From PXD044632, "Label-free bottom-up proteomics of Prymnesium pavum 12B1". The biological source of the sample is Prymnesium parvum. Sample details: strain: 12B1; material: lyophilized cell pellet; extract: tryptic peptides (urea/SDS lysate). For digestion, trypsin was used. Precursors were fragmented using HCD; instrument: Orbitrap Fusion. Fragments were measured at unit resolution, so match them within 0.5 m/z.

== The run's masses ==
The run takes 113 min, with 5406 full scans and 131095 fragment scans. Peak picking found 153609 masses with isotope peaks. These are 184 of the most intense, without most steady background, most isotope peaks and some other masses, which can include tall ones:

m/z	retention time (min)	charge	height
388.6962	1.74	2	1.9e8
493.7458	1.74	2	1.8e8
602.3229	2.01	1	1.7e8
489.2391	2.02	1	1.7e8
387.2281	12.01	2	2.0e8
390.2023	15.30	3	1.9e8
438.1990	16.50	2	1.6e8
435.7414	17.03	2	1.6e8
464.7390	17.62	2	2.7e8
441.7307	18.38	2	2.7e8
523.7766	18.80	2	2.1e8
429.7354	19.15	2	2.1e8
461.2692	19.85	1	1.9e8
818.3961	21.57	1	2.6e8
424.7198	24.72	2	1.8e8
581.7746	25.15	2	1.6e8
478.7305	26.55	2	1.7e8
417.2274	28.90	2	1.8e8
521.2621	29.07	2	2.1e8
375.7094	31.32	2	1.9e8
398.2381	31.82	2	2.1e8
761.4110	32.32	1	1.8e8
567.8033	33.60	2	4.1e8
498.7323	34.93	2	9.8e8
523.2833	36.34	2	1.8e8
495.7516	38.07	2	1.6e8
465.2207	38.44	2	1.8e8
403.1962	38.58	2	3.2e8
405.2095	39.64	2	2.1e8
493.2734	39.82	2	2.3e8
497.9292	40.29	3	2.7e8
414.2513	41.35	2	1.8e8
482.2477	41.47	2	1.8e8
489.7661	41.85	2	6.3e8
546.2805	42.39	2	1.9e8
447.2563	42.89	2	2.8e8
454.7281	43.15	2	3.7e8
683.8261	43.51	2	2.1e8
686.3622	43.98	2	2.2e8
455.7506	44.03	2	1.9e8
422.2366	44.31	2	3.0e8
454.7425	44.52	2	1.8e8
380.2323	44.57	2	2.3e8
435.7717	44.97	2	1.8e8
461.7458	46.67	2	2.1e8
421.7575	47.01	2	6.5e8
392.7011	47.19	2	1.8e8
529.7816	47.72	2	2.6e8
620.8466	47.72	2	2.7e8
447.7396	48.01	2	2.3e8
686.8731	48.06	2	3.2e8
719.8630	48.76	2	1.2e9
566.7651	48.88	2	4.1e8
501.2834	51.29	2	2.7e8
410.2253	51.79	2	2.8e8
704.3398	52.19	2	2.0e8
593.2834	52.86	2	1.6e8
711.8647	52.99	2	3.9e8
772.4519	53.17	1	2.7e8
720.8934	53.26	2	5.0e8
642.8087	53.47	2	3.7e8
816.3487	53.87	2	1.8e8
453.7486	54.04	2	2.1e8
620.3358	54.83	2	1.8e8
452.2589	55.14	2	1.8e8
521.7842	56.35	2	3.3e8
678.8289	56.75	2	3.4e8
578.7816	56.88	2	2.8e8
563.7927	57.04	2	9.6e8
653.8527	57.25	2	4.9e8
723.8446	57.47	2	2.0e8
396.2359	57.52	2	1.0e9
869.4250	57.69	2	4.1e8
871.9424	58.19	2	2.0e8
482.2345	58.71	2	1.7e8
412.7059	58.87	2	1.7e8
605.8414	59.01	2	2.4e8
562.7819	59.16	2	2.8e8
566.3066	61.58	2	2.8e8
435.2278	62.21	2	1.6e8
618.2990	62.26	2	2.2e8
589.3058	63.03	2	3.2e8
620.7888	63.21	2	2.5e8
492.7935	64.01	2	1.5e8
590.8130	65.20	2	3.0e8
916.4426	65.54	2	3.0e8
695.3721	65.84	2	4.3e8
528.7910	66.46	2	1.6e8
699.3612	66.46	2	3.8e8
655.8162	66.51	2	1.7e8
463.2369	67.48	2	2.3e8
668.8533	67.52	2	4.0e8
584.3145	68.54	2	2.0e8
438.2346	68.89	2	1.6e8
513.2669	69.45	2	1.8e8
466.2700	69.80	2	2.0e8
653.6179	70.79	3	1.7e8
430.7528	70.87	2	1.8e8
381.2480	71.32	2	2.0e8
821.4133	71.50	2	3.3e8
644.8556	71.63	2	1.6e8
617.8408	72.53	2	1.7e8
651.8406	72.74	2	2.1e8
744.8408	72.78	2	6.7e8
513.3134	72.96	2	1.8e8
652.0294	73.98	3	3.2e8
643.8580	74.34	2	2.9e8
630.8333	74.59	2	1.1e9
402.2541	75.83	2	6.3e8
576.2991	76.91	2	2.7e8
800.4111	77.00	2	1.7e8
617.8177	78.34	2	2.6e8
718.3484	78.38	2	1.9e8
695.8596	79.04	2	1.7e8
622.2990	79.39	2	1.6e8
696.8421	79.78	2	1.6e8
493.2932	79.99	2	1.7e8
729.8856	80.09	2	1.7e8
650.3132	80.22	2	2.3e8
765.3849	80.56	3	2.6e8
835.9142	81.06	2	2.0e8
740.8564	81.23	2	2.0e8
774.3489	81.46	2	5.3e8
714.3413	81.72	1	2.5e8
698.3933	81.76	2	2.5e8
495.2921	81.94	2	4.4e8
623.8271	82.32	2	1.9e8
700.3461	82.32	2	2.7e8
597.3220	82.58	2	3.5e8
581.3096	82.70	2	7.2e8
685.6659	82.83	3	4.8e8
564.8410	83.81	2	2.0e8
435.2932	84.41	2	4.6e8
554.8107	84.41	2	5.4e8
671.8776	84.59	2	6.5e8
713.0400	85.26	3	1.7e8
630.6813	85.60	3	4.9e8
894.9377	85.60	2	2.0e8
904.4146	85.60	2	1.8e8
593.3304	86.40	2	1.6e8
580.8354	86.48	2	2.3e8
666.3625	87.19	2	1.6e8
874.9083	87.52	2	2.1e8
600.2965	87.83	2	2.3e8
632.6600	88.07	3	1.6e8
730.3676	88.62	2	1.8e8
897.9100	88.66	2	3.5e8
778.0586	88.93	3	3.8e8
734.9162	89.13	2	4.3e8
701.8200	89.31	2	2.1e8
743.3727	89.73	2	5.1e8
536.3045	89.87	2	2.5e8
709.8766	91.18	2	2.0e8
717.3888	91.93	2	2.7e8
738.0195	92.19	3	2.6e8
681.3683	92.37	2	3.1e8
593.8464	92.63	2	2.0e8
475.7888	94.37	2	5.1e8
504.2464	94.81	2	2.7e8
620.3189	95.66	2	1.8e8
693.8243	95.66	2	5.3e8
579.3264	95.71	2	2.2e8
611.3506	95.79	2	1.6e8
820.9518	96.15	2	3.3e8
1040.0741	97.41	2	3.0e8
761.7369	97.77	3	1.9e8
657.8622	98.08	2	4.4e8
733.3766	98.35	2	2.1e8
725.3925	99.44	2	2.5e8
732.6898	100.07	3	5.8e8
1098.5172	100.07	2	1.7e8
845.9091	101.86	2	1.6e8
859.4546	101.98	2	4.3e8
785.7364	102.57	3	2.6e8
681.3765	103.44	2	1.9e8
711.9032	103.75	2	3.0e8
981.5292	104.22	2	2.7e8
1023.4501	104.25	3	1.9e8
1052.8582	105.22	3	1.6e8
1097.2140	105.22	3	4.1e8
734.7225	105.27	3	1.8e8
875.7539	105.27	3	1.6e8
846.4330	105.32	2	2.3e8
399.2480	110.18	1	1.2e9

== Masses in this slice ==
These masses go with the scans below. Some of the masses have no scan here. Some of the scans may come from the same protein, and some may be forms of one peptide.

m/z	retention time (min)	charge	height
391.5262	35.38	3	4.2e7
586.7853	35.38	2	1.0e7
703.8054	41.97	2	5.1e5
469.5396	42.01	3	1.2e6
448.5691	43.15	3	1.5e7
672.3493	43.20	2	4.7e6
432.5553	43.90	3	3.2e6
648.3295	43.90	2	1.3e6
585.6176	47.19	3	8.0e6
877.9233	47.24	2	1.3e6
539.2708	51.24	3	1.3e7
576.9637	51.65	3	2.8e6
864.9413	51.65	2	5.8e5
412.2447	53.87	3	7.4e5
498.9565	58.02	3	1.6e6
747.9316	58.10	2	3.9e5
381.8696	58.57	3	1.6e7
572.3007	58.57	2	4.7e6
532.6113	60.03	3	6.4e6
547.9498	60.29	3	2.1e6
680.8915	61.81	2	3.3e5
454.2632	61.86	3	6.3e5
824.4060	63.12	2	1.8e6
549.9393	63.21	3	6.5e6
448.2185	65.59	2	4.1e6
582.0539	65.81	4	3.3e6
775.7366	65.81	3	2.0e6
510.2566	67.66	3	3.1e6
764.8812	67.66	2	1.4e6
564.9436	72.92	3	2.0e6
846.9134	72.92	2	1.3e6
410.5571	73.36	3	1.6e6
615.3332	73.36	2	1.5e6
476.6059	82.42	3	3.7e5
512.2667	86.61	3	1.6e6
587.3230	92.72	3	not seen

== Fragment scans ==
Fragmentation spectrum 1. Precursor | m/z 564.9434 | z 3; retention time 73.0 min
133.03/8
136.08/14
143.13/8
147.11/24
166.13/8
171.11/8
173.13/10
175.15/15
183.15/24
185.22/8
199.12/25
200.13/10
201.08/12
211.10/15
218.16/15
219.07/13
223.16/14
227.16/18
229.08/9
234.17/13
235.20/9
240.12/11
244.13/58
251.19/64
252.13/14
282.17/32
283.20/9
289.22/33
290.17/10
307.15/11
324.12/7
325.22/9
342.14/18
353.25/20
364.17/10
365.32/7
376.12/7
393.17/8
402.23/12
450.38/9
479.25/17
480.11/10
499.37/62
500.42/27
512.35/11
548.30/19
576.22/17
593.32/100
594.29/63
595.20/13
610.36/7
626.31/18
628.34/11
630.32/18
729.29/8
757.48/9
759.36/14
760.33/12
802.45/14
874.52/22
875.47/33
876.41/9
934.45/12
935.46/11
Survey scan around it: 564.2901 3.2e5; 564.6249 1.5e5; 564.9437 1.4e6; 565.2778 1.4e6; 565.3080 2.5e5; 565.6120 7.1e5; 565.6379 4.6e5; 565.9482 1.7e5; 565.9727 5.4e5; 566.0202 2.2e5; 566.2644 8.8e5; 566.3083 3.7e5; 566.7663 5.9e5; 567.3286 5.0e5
Labelled peaks: y1 147.11, y2 218.16, a2 223.16, b4 2+ 240.12, b2 251.19, y3 289.22, b3 364.17, y4 402.23, b4 479.25, y5 499.37, y5 M+1 500.42, b5 593.32, y6-H2O 610.36, y6 628.34, b13-H2O 2+ 729.29, y7 759.36, y8 874.52, b8 934.45
Best hit: LHLDNPEDMEPIAAK
Reliability: secure, 99%
Other contenders: -
Source protein: PCI domain-containing protein (AB1Y20_001067, A0AB34K766)

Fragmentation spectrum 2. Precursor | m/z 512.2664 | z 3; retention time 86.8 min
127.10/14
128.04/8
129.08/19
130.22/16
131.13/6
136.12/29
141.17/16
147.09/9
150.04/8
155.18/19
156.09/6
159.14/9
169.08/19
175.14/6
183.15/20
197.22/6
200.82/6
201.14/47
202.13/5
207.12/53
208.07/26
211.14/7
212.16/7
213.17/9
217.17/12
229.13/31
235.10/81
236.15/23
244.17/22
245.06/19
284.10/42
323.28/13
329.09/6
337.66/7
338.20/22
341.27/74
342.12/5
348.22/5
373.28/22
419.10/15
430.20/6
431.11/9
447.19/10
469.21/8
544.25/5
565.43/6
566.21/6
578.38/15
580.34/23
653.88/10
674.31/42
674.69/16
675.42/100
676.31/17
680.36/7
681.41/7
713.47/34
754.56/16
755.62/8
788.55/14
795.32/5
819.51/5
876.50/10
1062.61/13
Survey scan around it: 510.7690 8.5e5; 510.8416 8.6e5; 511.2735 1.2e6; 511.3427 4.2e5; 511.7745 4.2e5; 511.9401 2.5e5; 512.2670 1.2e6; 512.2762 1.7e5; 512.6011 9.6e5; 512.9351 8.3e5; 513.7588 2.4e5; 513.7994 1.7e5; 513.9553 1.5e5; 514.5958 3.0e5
Labelled peaks: y1-H2O 129.08, imm Y 136.12, y1 147.09, a2 201.14, b2-H2O 211.14, b2 229.13, y4 2+ 235.10, y2 244.17, y3-H2O 323.28, y3 341.27, y4 469.21, b5 544.25, y10 2+ 580.34, y11 2+ 653.88, y6 713.47, y7 876.50, y9 1062.61
Best hit: IDFPADYPFKPPK
Reliability: secure, 99%
Other contenders: -
Source protein: UBC core domain-containing protein (AB1Y20_007521, A0AB34IV95)

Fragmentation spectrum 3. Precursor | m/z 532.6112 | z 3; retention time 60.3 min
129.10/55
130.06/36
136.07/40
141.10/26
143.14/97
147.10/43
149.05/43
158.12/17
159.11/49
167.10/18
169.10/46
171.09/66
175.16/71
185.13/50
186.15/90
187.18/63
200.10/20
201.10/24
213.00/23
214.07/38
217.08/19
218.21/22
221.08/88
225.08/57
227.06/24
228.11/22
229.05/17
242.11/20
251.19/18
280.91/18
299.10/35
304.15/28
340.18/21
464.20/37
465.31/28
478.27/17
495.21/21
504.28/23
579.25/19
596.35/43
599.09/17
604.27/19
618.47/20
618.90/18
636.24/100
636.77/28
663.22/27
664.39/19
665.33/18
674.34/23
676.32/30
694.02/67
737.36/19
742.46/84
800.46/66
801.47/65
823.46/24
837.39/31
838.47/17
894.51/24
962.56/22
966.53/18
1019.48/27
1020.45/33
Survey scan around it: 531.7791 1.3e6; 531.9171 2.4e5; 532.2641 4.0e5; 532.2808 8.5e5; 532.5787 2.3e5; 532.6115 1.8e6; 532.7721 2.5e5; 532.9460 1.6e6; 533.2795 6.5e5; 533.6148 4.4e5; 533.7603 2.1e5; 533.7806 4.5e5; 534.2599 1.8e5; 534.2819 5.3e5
Labelled peaks: b2 143.14, y1-NH3 158.12, y3 2+ 159.11, y1 175.16, a3 186.15, b3 214.07, y4 464.20, y5 579.25, b14 2+ 676.32, y7 737.36, y9 962.56, y10 1019.48
Best hit: AAALLHGPQSADFAAR
Reliability: secure, 99%
Other contenders: -
Source protein: Maf-like protein (AB1Y20_017406, A0AB34JM20)

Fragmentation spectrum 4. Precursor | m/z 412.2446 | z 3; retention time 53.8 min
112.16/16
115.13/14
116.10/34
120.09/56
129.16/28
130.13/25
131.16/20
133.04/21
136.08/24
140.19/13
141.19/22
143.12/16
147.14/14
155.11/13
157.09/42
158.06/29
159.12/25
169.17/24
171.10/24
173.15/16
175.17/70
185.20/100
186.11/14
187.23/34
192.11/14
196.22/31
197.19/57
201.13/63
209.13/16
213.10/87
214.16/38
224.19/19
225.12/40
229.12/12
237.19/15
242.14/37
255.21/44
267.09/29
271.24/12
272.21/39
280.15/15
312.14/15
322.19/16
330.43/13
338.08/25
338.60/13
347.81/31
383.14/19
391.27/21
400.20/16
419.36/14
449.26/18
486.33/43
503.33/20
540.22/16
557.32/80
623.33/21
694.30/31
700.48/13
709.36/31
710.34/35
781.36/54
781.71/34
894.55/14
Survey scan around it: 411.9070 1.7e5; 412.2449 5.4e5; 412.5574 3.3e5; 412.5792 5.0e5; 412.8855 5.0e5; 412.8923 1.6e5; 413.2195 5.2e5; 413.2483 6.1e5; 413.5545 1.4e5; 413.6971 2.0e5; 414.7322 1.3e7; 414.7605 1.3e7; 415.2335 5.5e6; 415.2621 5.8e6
Labelled peaks: y1-H2O 157.09, y1 175.17, a2 185.20, b2 213.10, b5 2+ 271.24, y2 272.21, y6 2+ 347.81, y7 2+ 391.27, y4 486.33, y5 557.32, y6 694.30, y7 781.36, y8 894.55
Best hit: VLQLSHATIPR
Reliability: secure, 98%
Other contenders: -
Source protein: ubiquitinyl hydrolase 1 (AB1Y20_019635, A0AB34JUM4)

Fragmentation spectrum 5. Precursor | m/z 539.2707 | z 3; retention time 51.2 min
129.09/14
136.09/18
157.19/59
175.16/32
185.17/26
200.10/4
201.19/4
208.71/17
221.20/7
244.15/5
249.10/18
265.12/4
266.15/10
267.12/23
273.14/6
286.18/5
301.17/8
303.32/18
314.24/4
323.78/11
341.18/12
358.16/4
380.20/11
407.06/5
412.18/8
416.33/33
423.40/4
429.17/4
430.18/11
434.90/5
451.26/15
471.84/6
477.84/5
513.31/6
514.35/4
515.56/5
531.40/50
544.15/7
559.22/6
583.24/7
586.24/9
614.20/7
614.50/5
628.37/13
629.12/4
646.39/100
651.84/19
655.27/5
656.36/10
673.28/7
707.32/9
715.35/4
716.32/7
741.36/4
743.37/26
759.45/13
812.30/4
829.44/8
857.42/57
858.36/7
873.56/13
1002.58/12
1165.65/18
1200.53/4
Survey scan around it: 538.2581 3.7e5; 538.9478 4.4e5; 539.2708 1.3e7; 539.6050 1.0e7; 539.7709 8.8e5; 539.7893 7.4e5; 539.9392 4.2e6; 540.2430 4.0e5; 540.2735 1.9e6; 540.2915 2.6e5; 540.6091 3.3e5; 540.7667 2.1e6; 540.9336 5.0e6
Labelled peaks: imm Y 136.09, a2 or y1-H2O 157.19, y1 175.16, b2 185.17, y3 2+ 208.71, y4 2+ 266.15, y2 303.32, b3 314.24, y5 2+ 323.78, y6 2+ 380.20, y3 416.33, b4 451.26, y4-H2O 513.31, y4 531.40, y9 2+ 583.24, b5 614.20, y5-H2O 628.37, y5 646.39, y10 2+ 651.84, y11 2+ 716.32, b6 743.37, y6 759.45, b7 857.42, b7 M+1 858.36, y7 873.56, y8 1002.58, y9 1165.65, b10 1200.53
Best hit: ALEHYENIDDLKR
Reliability: secure, 99%
Other contenders: -
Source protein: Clathrin heavy chain (AB1Y20_005212, A0AB34J4Q6)

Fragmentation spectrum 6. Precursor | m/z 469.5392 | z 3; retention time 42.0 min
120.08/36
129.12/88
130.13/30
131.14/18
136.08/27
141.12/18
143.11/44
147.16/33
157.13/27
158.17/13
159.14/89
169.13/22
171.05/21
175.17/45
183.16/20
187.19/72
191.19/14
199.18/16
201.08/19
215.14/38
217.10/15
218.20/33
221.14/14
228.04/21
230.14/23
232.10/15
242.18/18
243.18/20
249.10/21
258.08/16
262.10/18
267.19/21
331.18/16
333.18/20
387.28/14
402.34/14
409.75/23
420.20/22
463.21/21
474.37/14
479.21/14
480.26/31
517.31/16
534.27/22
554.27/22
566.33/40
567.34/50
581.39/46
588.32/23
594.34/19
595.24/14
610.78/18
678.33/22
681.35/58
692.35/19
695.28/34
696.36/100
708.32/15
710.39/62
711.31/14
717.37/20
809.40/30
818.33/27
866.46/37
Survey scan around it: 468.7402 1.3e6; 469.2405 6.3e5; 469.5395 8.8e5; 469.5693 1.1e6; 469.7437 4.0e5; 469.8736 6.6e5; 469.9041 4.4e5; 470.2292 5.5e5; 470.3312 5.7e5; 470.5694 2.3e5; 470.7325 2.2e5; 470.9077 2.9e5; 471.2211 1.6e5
Labelled peaks: imm F 120.08, y1-H2O 157.13, a2 159.14, b2-H2O 169.13, y1 175.17, b2 187.19, y2 262.10, y7 2+ 409.75, y4 420.20, y8 2+ 474.37, y5 534.27, y9 2+ 554.27, y10 2+ 610.78, y6 681.35, y7 818.33
Best hit: DALC[+57.0215]EHFNGTSR
Reliability: secure, 99%
Other contenders: -
Source protein: 3-hydroxy-3-methylglutaryl coenzyme A reductase (AB1Y20_021027, A0AB34JIG5)

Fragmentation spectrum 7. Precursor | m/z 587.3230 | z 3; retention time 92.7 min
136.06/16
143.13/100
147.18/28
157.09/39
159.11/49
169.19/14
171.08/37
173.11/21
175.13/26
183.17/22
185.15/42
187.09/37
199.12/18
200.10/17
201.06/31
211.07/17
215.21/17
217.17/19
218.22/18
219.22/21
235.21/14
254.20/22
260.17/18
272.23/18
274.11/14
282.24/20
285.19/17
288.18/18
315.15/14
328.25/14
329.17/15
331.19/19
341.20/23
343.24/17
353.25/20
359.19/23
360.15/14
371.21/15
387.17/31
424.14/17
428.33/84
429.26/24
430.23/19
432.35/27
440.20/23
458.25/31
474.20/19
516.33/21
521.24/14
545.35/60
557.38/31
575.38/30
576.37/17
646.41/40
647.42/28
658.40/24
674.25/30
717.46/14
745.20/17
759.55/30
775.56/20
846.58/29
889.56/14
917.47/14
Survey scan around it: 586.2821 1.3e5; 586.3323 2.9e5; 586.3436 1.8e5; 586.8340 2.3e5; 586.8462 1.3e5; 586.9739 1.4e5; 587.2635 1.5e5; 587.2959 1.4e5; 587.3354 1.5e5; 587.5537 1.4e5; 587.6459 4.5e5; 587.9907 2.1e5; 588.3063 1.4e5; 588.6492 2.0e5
Labelled peaks: y1 147.18, a2 159.11, b2 187.09, b3 274.11, y5 2+ 288.18, y3 331.19, y7 2+ or a4 359.19, b4 387.17, y4 428.33, y4 M+1 429.26, b5 458.25, b6 557.38, y5 575.38, y6 646.41, y7 717.46, y9 889.56
Best hit: VSSLAVVGASDGAAFPLAK
Reliability: secure, 99%
Other contenders: -
Source protein: asparagine--tRNA ligase (AB1Y20_001835, A0AB34KAM8)

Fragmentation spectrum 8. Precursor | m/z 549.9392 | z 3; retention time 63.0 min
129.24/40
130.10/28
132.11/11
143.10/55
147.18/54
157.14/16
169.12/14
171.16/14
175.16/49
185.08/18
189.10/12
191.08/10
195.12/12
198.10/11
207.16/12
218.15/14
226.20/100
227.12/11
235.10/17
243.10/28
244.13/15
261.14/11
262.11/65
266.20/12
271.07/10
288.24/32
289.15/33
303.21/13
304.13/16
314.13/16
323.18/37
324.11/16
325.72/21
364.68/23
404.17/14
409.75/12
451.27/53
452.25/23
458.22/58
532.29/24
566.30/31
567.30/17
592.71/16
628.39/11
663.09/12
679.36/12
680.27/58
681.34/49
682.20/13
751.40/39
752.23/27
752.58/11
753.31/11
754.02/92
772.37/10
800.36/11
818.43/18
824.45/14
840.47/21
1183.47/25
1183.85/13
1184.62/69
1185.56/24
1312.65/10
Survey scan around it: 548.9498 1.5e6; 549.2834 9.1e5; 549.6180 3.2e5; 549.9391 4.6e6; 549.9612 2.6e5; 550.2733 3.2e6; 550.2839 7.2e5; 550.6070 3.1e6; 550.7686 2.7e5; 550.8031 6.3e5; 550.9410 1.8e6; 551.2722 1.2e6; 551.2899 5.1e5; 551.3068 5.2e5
Labelled peaks: b2 143.10, y1-H2O 157.14, y1 175.16, y3 2+ 226.20, y2 304.13, b7-H2O 2+ 323.18, y3 451.27, y4 566.30, y10 2+ 592.71, y5 680.27, y6 751.40, y10 1183.47
Best hit: AAPPKPTSFANDFER
Reliability: secure, 99%
Other contenders: -
Source protein: RRM domain-containing protein (AB1Y20_019138, A0AB34JTH0)

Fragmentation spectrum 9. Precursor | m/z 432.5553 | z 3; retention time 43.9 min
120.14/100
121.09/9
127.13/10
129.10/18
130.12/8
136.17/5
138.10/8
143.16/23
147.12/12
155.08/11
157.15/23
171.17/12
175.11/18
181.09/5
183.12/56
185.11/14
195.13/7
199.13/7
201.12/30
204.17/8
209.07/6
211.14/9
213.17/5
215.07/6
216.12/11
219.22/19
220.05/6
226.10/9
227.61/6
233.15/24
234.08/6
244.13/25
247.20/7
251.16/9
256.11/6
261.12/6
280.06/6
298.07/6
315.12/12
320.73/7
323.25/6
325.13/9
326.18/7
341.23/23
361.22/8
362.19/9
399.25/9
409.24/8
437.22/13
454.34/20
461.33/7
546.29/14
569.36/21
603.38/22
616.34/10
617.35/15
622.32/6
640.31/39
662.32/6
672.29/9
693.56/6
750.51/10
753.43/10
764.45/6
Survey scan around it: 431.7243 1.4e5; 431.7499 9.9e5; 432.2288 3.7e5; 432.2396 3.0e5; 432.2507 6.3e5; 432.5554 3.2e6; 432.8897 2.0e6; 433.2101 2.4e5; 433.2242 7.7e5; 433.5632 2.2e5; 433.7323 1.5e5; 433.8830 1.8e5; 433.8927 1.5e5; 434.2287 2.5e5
Labelled peaks: y1-H2O 129.10, y1 147.12, y3 2+ 171.17, a2 201.12, y2 204.17, b2-H2O 211.14, a3 315.12, y6 2+ 320.73, y3-H2O 323.25, b3-H2O 325.13, y3 341.23, y4 454.34, y5 569.36, y6-H2O 622.32, y6 640.31, y7 753.43
Best hit: EVNEAIADLHGK
Reliability: secure, 99%
Other contenders: -
Source protein: Enoyl reductase (ER) domain-containing protein (AB1Y20_001102, A0AB34KB08)

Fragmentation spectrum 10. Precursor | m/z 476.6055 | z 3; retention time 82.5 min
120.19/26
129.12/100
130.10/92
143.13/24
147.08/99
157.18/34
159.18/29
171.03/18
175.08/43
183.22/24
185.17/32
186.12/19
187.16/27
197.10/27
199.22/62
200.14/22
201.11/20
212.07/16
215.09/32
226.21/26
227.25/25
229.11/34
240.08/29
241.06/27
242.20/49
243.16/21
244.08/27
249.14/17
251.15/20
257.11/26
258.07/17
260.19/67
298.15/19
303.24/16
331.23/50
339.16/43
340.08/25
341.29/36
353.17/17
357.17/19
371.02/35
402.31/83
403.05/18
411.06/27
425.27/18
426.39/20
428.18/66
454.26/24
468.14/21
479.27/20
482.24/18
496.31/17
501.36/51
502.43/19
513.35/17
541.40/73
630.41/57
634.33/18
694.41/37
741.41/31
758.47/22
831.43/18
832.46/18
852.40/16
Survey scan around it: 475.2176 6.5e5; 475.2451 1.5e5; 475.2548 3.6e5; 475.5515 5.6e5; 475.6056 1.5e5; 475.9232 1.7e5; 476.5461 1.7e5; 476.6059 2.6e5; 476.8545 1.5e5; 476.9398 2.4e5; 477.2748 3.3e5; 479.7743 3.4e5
Labelled peaks: y1-H2O 129.12, y1 147.08, b4 2+ 215.09, y2-H2O 242.20, b2 244.08, y5 2+ 251.15, y2 260.19, y3 331.23, b3-H2O 339.16, b3 357.17, y4 402.31, b4 428.18, y5 501.36, y5 M+1 502.43, a5 513.35, b5 541.40, y6 630.41, y7 758.47
Best hit: DKLALEQEVAALK
Reliability: secure, 99%
Other contenders: -
Source protein: Kinesin motor domain-containing protein (AB1Y20_009661, A0AB34K2N5)

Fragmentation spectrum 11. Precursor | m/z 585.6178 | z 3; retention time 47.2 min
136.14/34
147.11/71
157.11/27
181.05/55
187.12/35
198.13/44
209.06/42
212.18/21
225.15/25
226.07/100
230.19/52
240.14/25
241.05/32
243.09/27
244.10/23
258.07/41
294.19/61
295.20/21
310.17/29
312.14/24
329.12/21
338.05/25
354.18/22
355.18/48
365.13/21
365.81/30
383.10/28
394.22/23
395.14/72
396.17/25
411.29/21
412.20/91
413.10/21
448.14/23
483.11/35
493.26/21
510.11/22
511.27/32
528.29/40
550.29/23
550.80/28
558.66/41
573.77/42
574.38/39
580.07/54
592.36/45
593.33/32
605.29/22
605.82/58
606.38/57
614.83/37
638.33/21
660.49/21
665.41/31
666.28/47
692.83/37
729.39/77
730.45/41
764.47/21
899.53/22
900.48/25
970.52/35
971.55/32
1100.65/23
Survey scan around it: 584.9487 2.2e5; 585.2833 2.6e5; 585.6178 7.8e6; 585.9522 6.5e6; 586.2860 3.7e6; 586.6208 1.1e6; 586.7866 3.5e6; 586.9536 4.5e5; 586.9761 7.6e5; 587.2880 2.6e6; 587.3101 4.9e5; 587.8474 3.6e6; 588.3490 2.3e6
Labelled peaks: y1 147.11, b2-H2O 225.15, b2-NH3 226.07, b2 243.09, y2 294.19, b3-H2O 354.18, b3-NH3 355.18, y6 2+ 365.13, b4-NH3 412.20, b4-NH3 M+1 413.10, b5-NH3 511.27, b5 528.29, y10 2+ 550.29, y5-H2O 574.38, y5 592.36, y11-H2O 2+ 605.29, b6-H2O 638.33, y13 2+ 692.83, y6 729.39, y6 M+1 730.45, y8 899.53, y9 970.52
Best hit: QNEGVQEAAVHNALM[+15.9949]K
Reliability: secure, 99%
Other contenders: -
Source protein: Clathrin heavy chain (AB1Y20_005212, A0AB34J4Q6)

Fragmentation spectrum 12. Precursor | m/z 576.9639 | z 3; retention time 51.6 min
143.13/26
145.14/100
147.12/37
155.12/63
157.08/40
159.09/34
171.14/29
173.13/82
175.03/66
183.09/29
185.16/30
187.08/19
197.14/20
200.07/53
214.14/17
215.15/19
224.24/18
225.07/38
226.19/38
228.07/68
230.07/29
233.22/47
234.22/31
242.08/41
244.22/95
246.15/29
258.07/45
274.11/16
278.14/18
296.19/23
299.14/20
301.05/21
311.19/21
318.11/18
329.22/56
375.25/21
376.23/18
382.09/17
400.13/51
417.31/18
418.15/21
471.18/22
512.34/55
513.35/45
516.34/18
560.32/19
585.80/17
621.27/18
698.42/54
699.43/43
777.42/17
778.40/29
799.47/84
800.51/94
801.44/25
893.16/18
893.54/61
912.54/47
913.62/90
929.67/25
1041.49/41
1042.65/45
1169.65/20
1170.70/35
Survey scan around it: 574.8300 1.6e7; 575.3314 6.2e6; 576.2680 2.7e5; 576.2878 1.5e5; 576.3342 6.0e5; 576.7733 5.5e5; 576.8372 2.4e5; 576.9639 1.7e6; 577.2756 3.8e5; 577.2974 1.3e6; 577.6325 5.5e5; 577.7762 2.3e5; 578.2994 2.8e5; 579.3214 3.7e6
Labelled peaks: a2 145.14, b2-H2O 155.12, y1-H2O 157.08, b2 173.13, y1 175.03, y2 274.11, y3 375.25, b5 418.15, b6-H2O 471.18, y4 512.34, b11 2+ 516.34, b7 560.32, y10 2+ 585.80, y11 2+ 621.27, y6 698.42, y7 799.47, y8 912.54, y9 1041.49, y10 1169.65
Best hit: ATSSAAAQELTSVHTVR
Reliability: secure, 99%
Other contenders: -
Source protein: PDZ domain-containing protein (AB1Y20_016815, A0AB34ICC3)

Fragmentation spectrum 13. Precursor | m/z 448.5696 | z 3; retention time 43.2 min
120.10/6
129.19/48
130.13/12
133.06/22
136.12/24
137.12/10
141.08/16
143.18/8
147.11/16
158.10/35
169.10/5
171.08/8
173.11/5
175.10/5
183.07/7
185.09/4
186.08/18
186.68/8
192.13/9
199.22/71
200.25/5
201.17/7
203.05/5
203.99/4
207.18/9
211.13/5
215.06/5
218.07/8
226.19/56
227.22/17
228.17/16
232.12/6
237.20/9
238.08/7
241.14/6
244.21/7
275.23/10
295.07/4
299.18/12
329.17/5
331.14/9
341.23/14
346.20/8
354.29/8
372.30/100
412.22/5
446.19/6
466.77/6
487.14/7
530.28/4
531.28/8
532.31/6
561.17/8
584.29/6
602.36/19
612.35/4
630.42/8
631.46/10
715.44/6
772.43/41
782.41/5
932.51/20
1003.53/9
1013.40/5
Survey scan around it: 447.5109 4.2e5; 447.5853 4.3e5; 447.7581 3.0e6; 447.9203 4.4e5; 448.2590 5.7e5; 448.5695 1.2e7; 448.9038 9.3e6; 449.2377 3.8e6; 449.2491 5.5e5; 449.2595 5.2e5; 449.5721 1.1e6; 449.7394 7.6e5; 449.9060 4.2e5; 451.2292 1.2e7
Labelled peaks: y1-H2O 129.19, y1 147.11, y3 2+ 186.68, a2 199.22, y4 2+ 244.21, y2 275.23, b3 341.23, y3-H2O 354.29, y3 372.30, b4 412.22, y8 2+ 466.77, y5-H2O 584.29, y5 602.36, b6-NH3 612.35, y6 715.44, y7 772.43, y8 932.51, y9 1003.53
Best hit: LLNAC[+57.0215]GLDDPKK
Reliability: secure, 99%
Other contenders: -
Source protein: Uncharacterized protein (AB1Y20_011260, A0AB34IPK7)

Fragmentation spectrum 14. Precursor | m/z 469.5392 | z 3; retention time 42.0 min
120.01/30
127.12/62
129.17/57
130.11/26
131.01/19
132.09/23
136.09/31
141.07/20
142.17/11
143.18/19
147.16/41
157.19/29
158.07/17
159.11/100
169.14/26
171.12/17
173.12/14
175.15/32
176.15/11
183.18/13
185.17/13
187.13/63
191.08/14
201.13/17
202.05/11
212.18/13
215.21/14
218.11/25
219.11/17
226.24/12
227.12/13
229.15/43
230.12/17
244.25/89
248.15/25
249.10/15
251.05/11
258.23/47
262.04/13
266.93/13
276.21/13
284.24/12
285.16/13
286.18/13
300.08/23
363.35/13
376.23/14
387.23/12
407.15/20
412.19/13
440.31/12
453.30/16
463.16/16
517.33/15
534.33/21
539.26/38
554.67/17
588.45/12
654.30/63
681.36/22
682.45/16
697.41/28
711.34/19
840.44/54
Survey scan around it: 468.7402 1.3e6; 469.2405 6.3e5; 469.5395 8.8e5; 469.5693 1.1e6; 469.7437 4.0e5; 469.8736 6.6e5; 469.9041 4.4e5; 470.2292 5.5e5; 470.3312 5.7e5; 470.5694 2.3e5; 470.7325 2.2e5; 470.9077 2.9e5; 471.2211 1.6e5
Same precursor as scan 6 and at about the same time. Shared peaks include scan 6's b2, y1, y2, y5 and y6.
Labelled peaks: imm F 120.01, a2 159.11, y1 175.15, b2 187.13, y2 262.04, y5 534.33, y6 681.36
Best hit: DALC[+57.0215]EHFNGTSR
Reliability: secure, 99%
Other contenders: -
Source protein: 3-hydroxy-3-methylglutaryl coenzyme A reductase (AB1Y20_021027, A0AB34JIG5)

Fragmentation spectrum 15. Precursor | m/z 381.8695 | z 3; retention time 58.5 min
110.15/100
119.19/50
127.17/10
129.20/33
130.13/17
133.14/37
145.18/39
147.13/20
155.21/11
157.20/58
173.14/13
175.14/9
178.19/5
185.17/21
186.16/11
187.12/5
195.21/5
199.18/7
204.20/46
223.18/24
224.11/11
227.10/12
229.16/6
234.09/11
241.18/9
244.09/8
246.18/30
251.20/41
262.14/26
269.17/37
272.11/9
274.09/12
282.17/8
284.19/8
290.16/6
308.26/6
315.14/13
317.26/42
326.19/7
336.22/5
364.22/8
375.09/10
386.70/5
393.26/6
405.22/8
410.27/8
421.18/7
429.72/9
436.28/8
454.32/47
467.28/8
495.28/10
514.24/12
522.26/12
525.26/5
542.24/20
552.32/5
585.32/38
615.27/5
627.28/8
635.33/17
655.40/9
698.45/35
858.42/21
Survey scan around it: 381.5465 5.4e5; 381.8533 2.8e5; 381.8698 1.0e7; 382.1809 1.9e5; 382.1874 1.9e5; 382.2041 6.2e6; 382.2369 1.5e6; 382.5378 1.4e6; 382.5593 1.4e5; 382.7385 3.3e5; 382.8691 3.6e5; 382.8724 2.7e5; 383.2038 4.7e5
Labelled peaks: imm H 110.15, y1-H2O 129.20, y1 147.13, a2 157.20, b2 185.17, y2 204.20, y3 317.26, b7-H2O 2+ 405.22, y7 2+ 429.72, y4-H2O 436.28, y4 454.32, y5 585.32, y6 698.45, y7 858.42
Best hit: LATC[+57.0215]LMHLGK
Reliability: secure, 99%
Other contenders: -
Source protein: Clathrin heavy chain (AB1Y20_005212, A0AB34J4Q6)

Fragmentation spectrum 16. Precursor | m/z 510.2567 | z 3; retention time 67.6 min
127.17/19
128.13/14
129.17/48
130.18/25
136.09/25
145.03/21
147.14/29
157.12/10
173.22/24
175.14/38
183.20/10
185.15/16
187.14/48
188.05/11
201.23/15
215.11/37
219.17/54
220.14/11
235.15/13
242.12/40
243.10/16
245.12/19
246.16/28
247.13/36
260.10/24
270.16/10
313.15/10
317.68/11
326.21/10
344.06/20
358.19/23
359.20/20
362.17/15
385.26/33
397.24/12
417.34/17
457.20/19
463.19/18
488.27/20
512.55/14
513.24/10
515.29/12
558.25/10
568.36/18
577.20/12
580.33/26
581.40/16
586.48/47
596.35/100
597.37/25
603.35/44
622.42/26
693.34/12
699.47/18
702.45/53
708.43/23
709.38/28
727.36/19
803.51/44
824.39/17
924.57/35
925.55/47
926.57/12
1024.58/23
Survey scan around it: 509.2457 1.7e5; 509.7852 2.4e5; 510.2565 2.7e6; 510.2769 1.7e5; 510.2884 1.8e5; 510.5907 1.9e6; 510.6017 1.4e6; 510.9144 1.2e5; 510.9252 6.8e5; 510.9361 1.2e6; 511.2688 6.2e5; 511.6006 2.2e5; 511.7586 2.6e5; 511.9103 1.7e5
Labelled peaks: imm Y 136.09, b2 145.03, y1-H2O 157.12, y1 175.14, b3-H2O 242.12, b3 260.10, y3 417.34, y7 2+ 463.19, b5-H2O 488.27, y8 2+ 512.55, y4 580.33, y11 2+ 693.34, y5 708.43, y7 924.57
Best hit: GSDVFVTDKYIER
Reliability: secure, 99%
Other contenders: -
Source protein: PROP1-like PPR domain-containing protein (AB1Y20_016988, A0AB34I7K7)

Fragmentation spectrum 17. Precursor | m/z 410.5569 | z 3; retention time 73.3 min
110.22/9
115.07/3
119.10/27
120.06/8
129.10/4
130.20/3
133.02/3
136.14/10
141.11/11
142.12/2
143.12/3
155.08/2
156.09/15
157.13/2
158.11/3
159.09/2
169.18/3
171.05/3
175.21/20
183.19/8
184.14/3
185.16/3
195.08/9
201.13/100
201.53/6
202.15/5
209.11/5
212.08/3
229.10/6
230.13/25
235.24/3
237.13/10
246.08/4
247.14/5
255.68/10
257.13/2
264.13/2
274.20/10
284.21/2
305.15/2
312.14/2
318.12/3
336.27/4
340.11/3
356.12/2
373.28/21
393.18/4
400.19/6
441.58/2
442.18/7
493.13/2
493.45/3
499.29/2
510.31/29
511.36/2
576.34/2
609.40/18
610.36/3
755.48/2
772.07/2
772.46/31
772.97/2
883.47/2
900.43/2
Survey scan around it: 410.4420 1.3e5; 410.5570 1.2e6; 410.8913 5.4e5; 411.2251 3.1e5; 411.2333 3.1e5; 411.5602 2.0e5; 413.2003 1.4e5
Labelled peaks: imm H 110.22, imm Y 136.14, y1-NH3 158.11, y1 175.21, a2 201.13, b2 229.10, y4 2+ 255.68, y2-NH3 257.13, y2 274.20, b3-H2O 312.14, y3 373.28, y4 510.31, y4 M+1 511.36, y5 609.40, y5 M+1 610.36, y6-NH3 755.48, y6 772.46, y7 900.43
Best hit: DITQYVHVVR
Reliability: secure, 99%
Other contenders: -
Source protein: RNA helicase (AB1Y20_023078, A0AB34JG25)

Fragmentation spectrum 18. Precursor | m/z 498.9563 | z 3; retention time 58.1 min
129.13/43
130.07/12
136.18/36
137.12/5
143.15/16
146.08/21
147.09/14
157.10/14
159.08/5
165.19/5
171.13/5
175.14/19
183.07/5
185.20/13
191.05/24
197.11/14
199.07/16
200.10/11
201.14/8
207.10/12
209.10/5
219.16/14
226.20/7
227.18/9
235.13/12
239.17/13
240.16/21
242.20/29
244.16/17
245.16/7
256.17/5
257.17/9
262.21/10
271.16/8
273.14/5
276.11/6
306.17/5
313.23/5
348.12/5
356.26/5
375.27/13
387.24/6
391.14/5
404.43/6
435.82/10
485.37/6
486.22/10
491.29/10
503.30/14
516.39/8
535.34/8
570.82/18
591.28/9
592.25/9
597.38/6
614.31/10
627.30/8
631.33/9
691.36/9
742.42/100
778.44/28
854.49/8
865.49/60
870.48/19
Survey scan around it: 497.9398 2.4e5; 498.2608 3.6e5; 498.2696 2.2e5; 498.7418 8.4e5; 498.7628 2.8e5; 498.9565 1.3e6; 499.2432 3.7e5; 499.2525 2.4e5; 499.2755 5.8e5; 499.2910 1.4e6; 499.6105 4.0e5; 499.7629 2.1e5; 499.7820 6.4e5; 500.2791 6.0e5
Labelled peaks: b2 129.13, y1-H2O 157.10, y1 175.14, b3 242.20, b7 2+ 313.23, y7 2+ 435.82, y4 516.39, y9 2+ 535.34, y10 2+ 570.82, y11 2+ or y5-H2O 627.30, y6 742.42, y7 870.48
Best hit: GALLAAQKPELVER
Reliability: secure, 99%
Other contenders: -
Source protein: Uncharacterized protein (AB1Y20_013342, A0AB34ILD7)

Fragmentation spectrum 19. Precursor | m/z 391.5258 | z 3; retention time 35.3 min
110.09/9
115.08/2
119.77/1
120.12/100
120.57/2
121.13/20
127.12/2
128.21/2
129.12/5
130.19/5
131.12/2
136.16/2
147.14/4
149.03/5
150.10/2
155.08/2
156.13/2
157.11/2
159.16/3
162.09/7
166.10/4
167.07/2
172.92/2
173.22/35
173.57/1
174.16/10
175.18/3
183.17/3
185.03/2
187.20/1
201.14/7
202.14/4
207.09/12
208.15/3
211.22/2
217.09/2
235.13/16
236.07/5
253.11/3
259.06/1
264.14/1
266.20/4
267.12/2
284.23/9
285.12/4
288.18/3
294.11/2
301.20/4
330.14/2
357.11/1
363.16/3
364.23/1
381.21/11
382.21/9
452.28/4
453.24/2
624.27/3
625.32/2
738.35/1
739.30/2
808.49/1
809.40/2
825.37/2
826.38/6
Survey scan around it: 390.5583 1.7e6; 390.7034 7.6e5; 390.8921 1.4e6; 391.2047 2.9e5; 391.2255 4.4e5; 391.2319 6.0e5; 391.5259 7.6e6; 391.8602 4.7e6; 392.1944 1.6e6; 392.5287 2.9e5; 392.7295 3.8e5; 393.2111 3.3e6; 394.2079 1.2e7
Labelled peaks: imm H 110.09, imm F 120.12, y1-H2O 129.12, y1 147.14, a2 207.09, b2 235.13, y2 284.23, y3 381.21, y4 452.28, y6 624.27, y7 738.35, y8 825.37
Best hit: FSLSNGDAPHK
Reliability: secure, 99%
Other contenders: -
Source protein: 60S ribosomal protein L6 (AB1Y20_004774, A0AB34IYI1)

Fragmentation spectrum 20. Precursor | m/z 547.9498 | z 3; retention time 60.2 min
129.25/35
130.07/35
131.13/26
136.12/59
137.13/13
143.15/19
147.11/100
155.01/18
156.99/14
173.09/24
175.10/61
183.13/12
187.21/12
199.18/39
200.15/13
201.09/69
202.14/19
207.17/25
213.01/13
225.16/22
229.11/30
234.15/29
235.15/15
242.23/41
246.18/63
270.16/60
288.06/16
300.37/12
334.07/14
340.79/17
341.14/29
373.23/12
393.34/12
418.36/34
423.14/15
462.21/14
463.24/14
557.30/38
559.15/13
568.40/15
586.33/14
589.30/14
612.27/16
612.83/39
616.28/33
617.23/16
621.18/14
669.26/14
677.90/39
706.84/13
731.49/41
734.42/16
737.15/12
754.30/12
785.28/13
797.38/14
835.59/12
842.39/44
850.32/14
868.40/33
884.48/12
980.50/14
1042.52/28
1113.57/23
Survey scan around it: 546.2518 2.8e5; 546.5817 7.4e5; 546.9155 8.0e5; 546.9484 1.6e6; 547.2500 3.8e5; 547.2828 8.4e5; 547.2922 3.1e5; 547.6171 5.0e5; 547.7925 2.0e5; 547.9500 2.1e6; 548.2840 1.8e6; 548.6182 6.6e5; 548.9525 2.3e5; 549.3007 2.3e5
Labelled peaks: y1 147.11, b2-H2O 156.99, b2 175.10, y2-NH3 229.11, y2 246.18, b3-H2O 270.16, b3 288.06, a4 373.23, y11 2+ 557.30, y12 2+ 621.18, y13 2+ 677.90, y7 731.49, y14 2+ 734.42, y8 868.40, y10 1042.52, y11 1113.57
Best hit: SSLLQASSHGDALEVK
Reliability: secure, 99%
Other contenders: -
Source protein: PDZ domain-containing protein (AB1Y20_016104, A0AB34K2N4)

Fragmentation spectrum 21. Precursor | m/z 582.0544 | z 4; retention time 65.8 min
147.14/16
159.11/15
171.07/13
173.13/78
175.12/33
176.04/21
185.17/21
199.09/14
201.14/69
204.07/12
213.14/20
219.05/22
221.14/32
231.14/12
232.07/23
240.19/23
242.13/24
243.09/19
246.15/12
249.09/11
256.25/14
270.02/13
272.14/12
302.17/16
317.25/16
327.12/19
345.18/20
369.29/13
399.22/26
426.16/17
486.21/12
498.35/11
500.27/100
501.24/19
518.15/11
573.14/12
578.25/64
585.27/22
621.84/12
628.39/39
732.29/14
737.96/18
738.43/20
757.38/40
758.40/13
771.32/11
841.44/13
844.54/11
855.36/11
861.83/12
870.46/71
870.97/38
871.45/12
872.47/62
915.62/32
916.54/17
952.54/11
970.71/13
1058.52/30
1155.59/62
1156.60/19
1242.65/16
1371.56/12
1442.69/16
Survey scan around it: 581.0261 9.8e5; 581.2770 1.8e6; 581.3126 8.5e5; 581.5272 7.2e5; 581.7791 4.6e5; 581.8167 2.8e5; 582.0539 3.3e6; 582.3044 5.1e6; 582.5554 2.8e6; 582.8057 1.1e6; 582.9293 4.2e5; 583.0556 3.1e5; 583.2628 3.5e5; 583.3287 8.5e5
Labelled peaks: imm W 159.11, a2 173.13, y1 175.12, b2 201.14, b3-H2O 240.19, b4-H2O 327.12, b4 345.18, y4 500.27, y4 M+1 501.24, y10 2+ 621.84, y5 628.39, y6 757.38, y6 M+1 758.40, y13 2+ 771.32, y15 2+ 870.46, y7 872.47, y8 1058.52, y9 1155.59, y9 M+1 1156.60, y10 1242.65, y11 1371.56, y12 1442.69
Best hit: ISGSLKPTVAESPWDEKPVER
Reliability: secure, 99%
Other contenders: -
Source protein: Uncharacterized protein (AB1Y20_012059, A0AB34IME0)

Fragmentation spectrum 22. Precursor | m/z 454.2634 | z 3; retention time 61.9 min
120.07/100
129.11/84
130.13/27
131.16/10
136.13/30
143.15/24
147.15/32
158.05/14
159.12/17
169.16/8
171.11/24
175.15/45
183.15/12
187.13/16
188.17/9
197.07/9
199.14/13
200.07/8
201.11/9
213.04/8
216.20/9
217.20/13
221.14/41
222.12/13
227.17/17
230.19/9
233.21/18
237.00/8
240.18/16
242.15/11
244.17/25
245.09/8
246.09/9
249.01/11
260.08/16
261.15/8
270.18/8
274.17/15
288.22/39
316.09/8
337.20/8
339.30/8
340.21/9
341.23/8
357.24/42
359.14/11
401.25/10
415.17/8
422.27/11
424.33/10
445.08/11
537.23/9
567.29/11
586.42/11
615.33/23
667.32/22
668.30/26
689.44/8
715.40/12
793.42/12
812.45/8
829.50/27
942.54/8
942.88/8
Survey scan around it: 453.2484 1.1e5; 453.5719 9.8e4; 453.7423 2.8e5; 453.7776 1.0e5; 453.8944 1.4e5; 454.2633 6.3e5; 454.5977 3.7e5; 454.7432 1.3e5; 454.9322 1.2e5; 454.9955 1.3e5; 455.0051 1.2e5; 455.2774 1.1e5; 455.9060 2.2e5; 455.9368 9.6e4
Labelled peaks: imm F 120.07, y1-H2O 129.11, a2 143.15, y1 147.15, b2 171.11, y2-H2O 242.15, a3 244.17, y2 260.08, y3-H2O 339.30, y3-NH3 340.21, y3 357.24, b4-H2O 401.25, y7 2+ 415.17, y5 586.42, y6 715.40, y7-NH3 812.45, y7 829.50, y8 942.54
Best hit: LGTFLNETKPLK
Reliability: secure, 99%
Other contenders: -
Source protein: Uncharacterized protein (AB1Y20_012226, A0AB34INH2)

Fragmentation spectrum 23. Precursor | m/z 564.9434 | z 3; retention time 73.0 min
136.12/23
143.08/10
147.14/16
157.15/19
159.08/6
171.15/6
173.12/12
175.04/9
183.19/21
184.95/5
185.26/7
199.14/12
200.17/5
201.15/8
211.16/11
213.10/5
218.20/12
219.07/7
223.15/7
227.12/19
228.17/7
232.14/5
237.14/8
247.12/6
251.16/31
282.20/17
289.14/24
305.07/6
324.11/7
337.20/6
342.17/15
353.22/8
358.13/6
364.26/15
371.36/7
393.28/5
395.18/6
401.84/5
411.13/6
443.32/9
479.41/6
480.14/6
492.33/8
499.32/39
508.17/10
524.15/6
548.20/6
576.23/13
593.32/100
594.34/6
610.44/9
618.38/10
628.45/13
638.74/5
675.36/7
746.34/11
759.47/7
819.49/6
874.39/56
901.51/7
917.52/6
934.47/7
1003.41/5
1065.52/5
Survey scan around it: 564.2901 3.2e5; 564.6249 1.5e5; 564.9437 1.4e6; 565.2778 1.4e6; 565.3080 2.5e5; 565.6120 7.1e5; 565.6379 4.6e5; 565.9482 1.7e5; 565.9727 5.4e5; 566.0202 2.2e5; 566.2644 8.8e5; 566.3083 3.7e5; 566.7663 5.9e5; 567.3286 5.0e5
Same precursor as scan 1 and at about the same time. Shared peaks include scan 1's b8, y1, y2, y3, y5, y6, y7 and y8.
Labelled peaks: y1 147.14, y2-NH3 201.15, y2 218.20, a2 223.15, b2 251.16, y3 289.14, b3 364.26, b4 479.41, y5 499.32, b5-NH3 576.23, b5 593.32, b5 M+1 594.34, y6-H2O 610.44, y6 628.45, y7 759.47, b7 819.49, y8 874.39, b8 934.47, y9 1003.41, b9 1065.52
Best hit: LHLDNPEDMEPIAAK
Reliability: secure, 99%
Other contenders: -
Source protein: PCI domain-containing protein (AB1Y20_001067, A0AB34K766)

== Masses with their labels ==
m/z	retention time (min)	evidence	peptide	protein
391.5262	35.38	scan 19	FSLSNGDAPHK	60S ribosomal protein L6 (A0AB34IYI1)
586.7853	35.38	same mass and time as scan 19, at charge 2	FSLSNGDAPHK	60S ribosomal protein L6 (A0AB34IYI1)
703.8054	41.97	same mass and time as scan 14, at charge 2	DALC[+57.0215]EHFNGTSR	3-hydroxy-3-methylglutaryl coenzyme A reductase (A0AB34JIG5)
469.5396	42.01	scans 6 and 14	DALC[+57.0215]EHFNGTSR	3-hydroxy-3-methylglutaryl coenzyme A reductase (A0AB34JIG5)
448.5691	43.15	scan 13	LLNAC[+57.0215]GLDDPKK	Uncharacterized protein (A0AB34IPK7)
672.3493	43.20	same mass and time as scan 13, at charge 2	LLNAC[+57.0215]GLDDPKK	Uncharacterized protein (A0AB34IPK7)
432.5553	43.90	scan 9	EVNEAIADLHGK	Enoyl reductase (ER) domain-containing protein (A0AB34KB08)
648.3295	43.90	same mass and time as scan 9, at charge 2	EVNEAIADLHGK	Enoyl reductase (ER) domain-containing protein (A0AB34KB08)
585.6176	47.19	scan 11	QNEGVQEAAVHNALM[+15.9949]K	Clathrin heavy chain (A0AB34J4Q6)
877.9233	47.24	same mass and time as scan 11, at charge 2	QNEGVQEAAVHNALM[+15.9949]K	Clathrin heavy chain (A0AB34J4Q6)
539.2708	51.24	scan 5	ALEHYENIDDLKR	Clathrin heavy chain (A0AB34J4Q6)
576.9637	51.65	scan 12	ATSSAAAQELTSVHTVR	PDZ domain-containing protein (A0AB34ICC3)
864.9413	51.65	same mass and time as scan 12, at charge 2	ATSSAAAQELTSVHTVR	PDZ domain-containing protein (A0AB34ICC3)
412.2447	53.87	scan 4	VLQLSHATIPR	ubiquitinyl hydrolase 1 (A0AB34JUM4)
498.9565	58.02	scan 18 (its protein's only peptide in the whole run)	GALLAAQKPELVER	Uncharacterized protein (A0AB34ILD7) (rests on one peptide)
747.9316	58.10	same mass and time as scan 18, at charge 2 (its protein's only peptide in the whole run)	GALLAAQKPELVER	Uncharacterized protein (A0AB34ILD7) (rests on one peptide)
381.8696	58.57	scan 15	LATC[+57.0215]LMHLGK	Clathrin heavy chain (A0AB34J4Q6)
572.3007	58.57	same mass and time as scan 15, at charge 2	LATC[+57.0215]LMHLGK	Clathrin heavy chain (A0AB34J4Q6)
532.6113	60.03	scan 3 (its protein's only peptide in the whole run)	AAALLHGPQSADFAAR	Maf-like protein (A0AB34JM20) (rests on one peptide)
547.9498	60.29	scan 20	SSLLQASSHGDALEVK	PDZ domain-containing protein (A0AB34K2N4)
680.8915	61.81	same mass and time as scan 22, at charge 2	LGTFLNETKPLK	Uncharacterized protein (A0AB34INH2)
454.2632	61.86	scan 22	LGTFLNETKPLK	Uncharacterized protein (A0AB34INH2)
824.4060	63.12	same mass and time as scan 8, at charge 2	AAPPKPTSFANDFER	RRM domain-containing protein (A0AB34JTH0)
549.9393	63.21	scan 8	AAPPKPTSFANDFER	RRM domain-containing protein (A0AB34JTH0)
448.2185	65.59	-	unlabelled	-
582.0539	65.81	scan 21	ISGSLKPTVAESPWDEKPVER	Uncharacterized protein (A0AB34IME0)
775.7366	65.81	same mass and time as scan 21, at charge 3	ISGSLKPTVAESPWDEKPVER	Uncharacterized protein (A0AB34IME0)
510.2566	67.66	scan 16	GSDVFVTDKYIER	PROP1-like PPR domain-containing protein (A0AB34I7K7)
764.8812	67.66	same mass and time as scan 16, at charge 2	GSDVFVTDKYIER	PROP1-like PPR domain-containing protein (A0AB34I7K7)
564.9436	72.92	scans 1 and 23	LHLDNPEDMEPIAAK	PCI domain-containing protein (A0AB34K766)
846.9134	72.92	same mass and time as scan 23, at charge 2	LHLDNPEDMEPIAAK	PCI domain-containing protein (A0AB34K766)
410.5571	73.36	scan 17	DITQYVHVVR	RNA helicase (A0AB34JG25)
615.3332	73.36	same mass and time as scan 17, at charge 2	DITQYVHVVR	RNA helicase (A0AB34JG25)
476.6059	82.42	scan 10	DKLALEQEVAALK	Kinesin motor domain-containing protein (A0AB34K2N5)
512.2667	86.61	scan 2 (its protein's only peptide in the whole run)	IDFPADYPFKPPK	UBC core domain-containing protein (A0AB34IV95) (rests on one peptide)
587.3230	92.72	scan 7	VSSLAVVGASDGAAFPLAK	asparagine--tRNA ligase (A0AB34KAM8)

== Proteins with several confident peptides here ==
- Scans 5, 11 and 15: 3 peptides of Clathrin heavy chain (AB1Y20_005212, A0AB34J4Q6). These scans cover residues 27-39, 267-282 and 628-637 of its 1069 residues.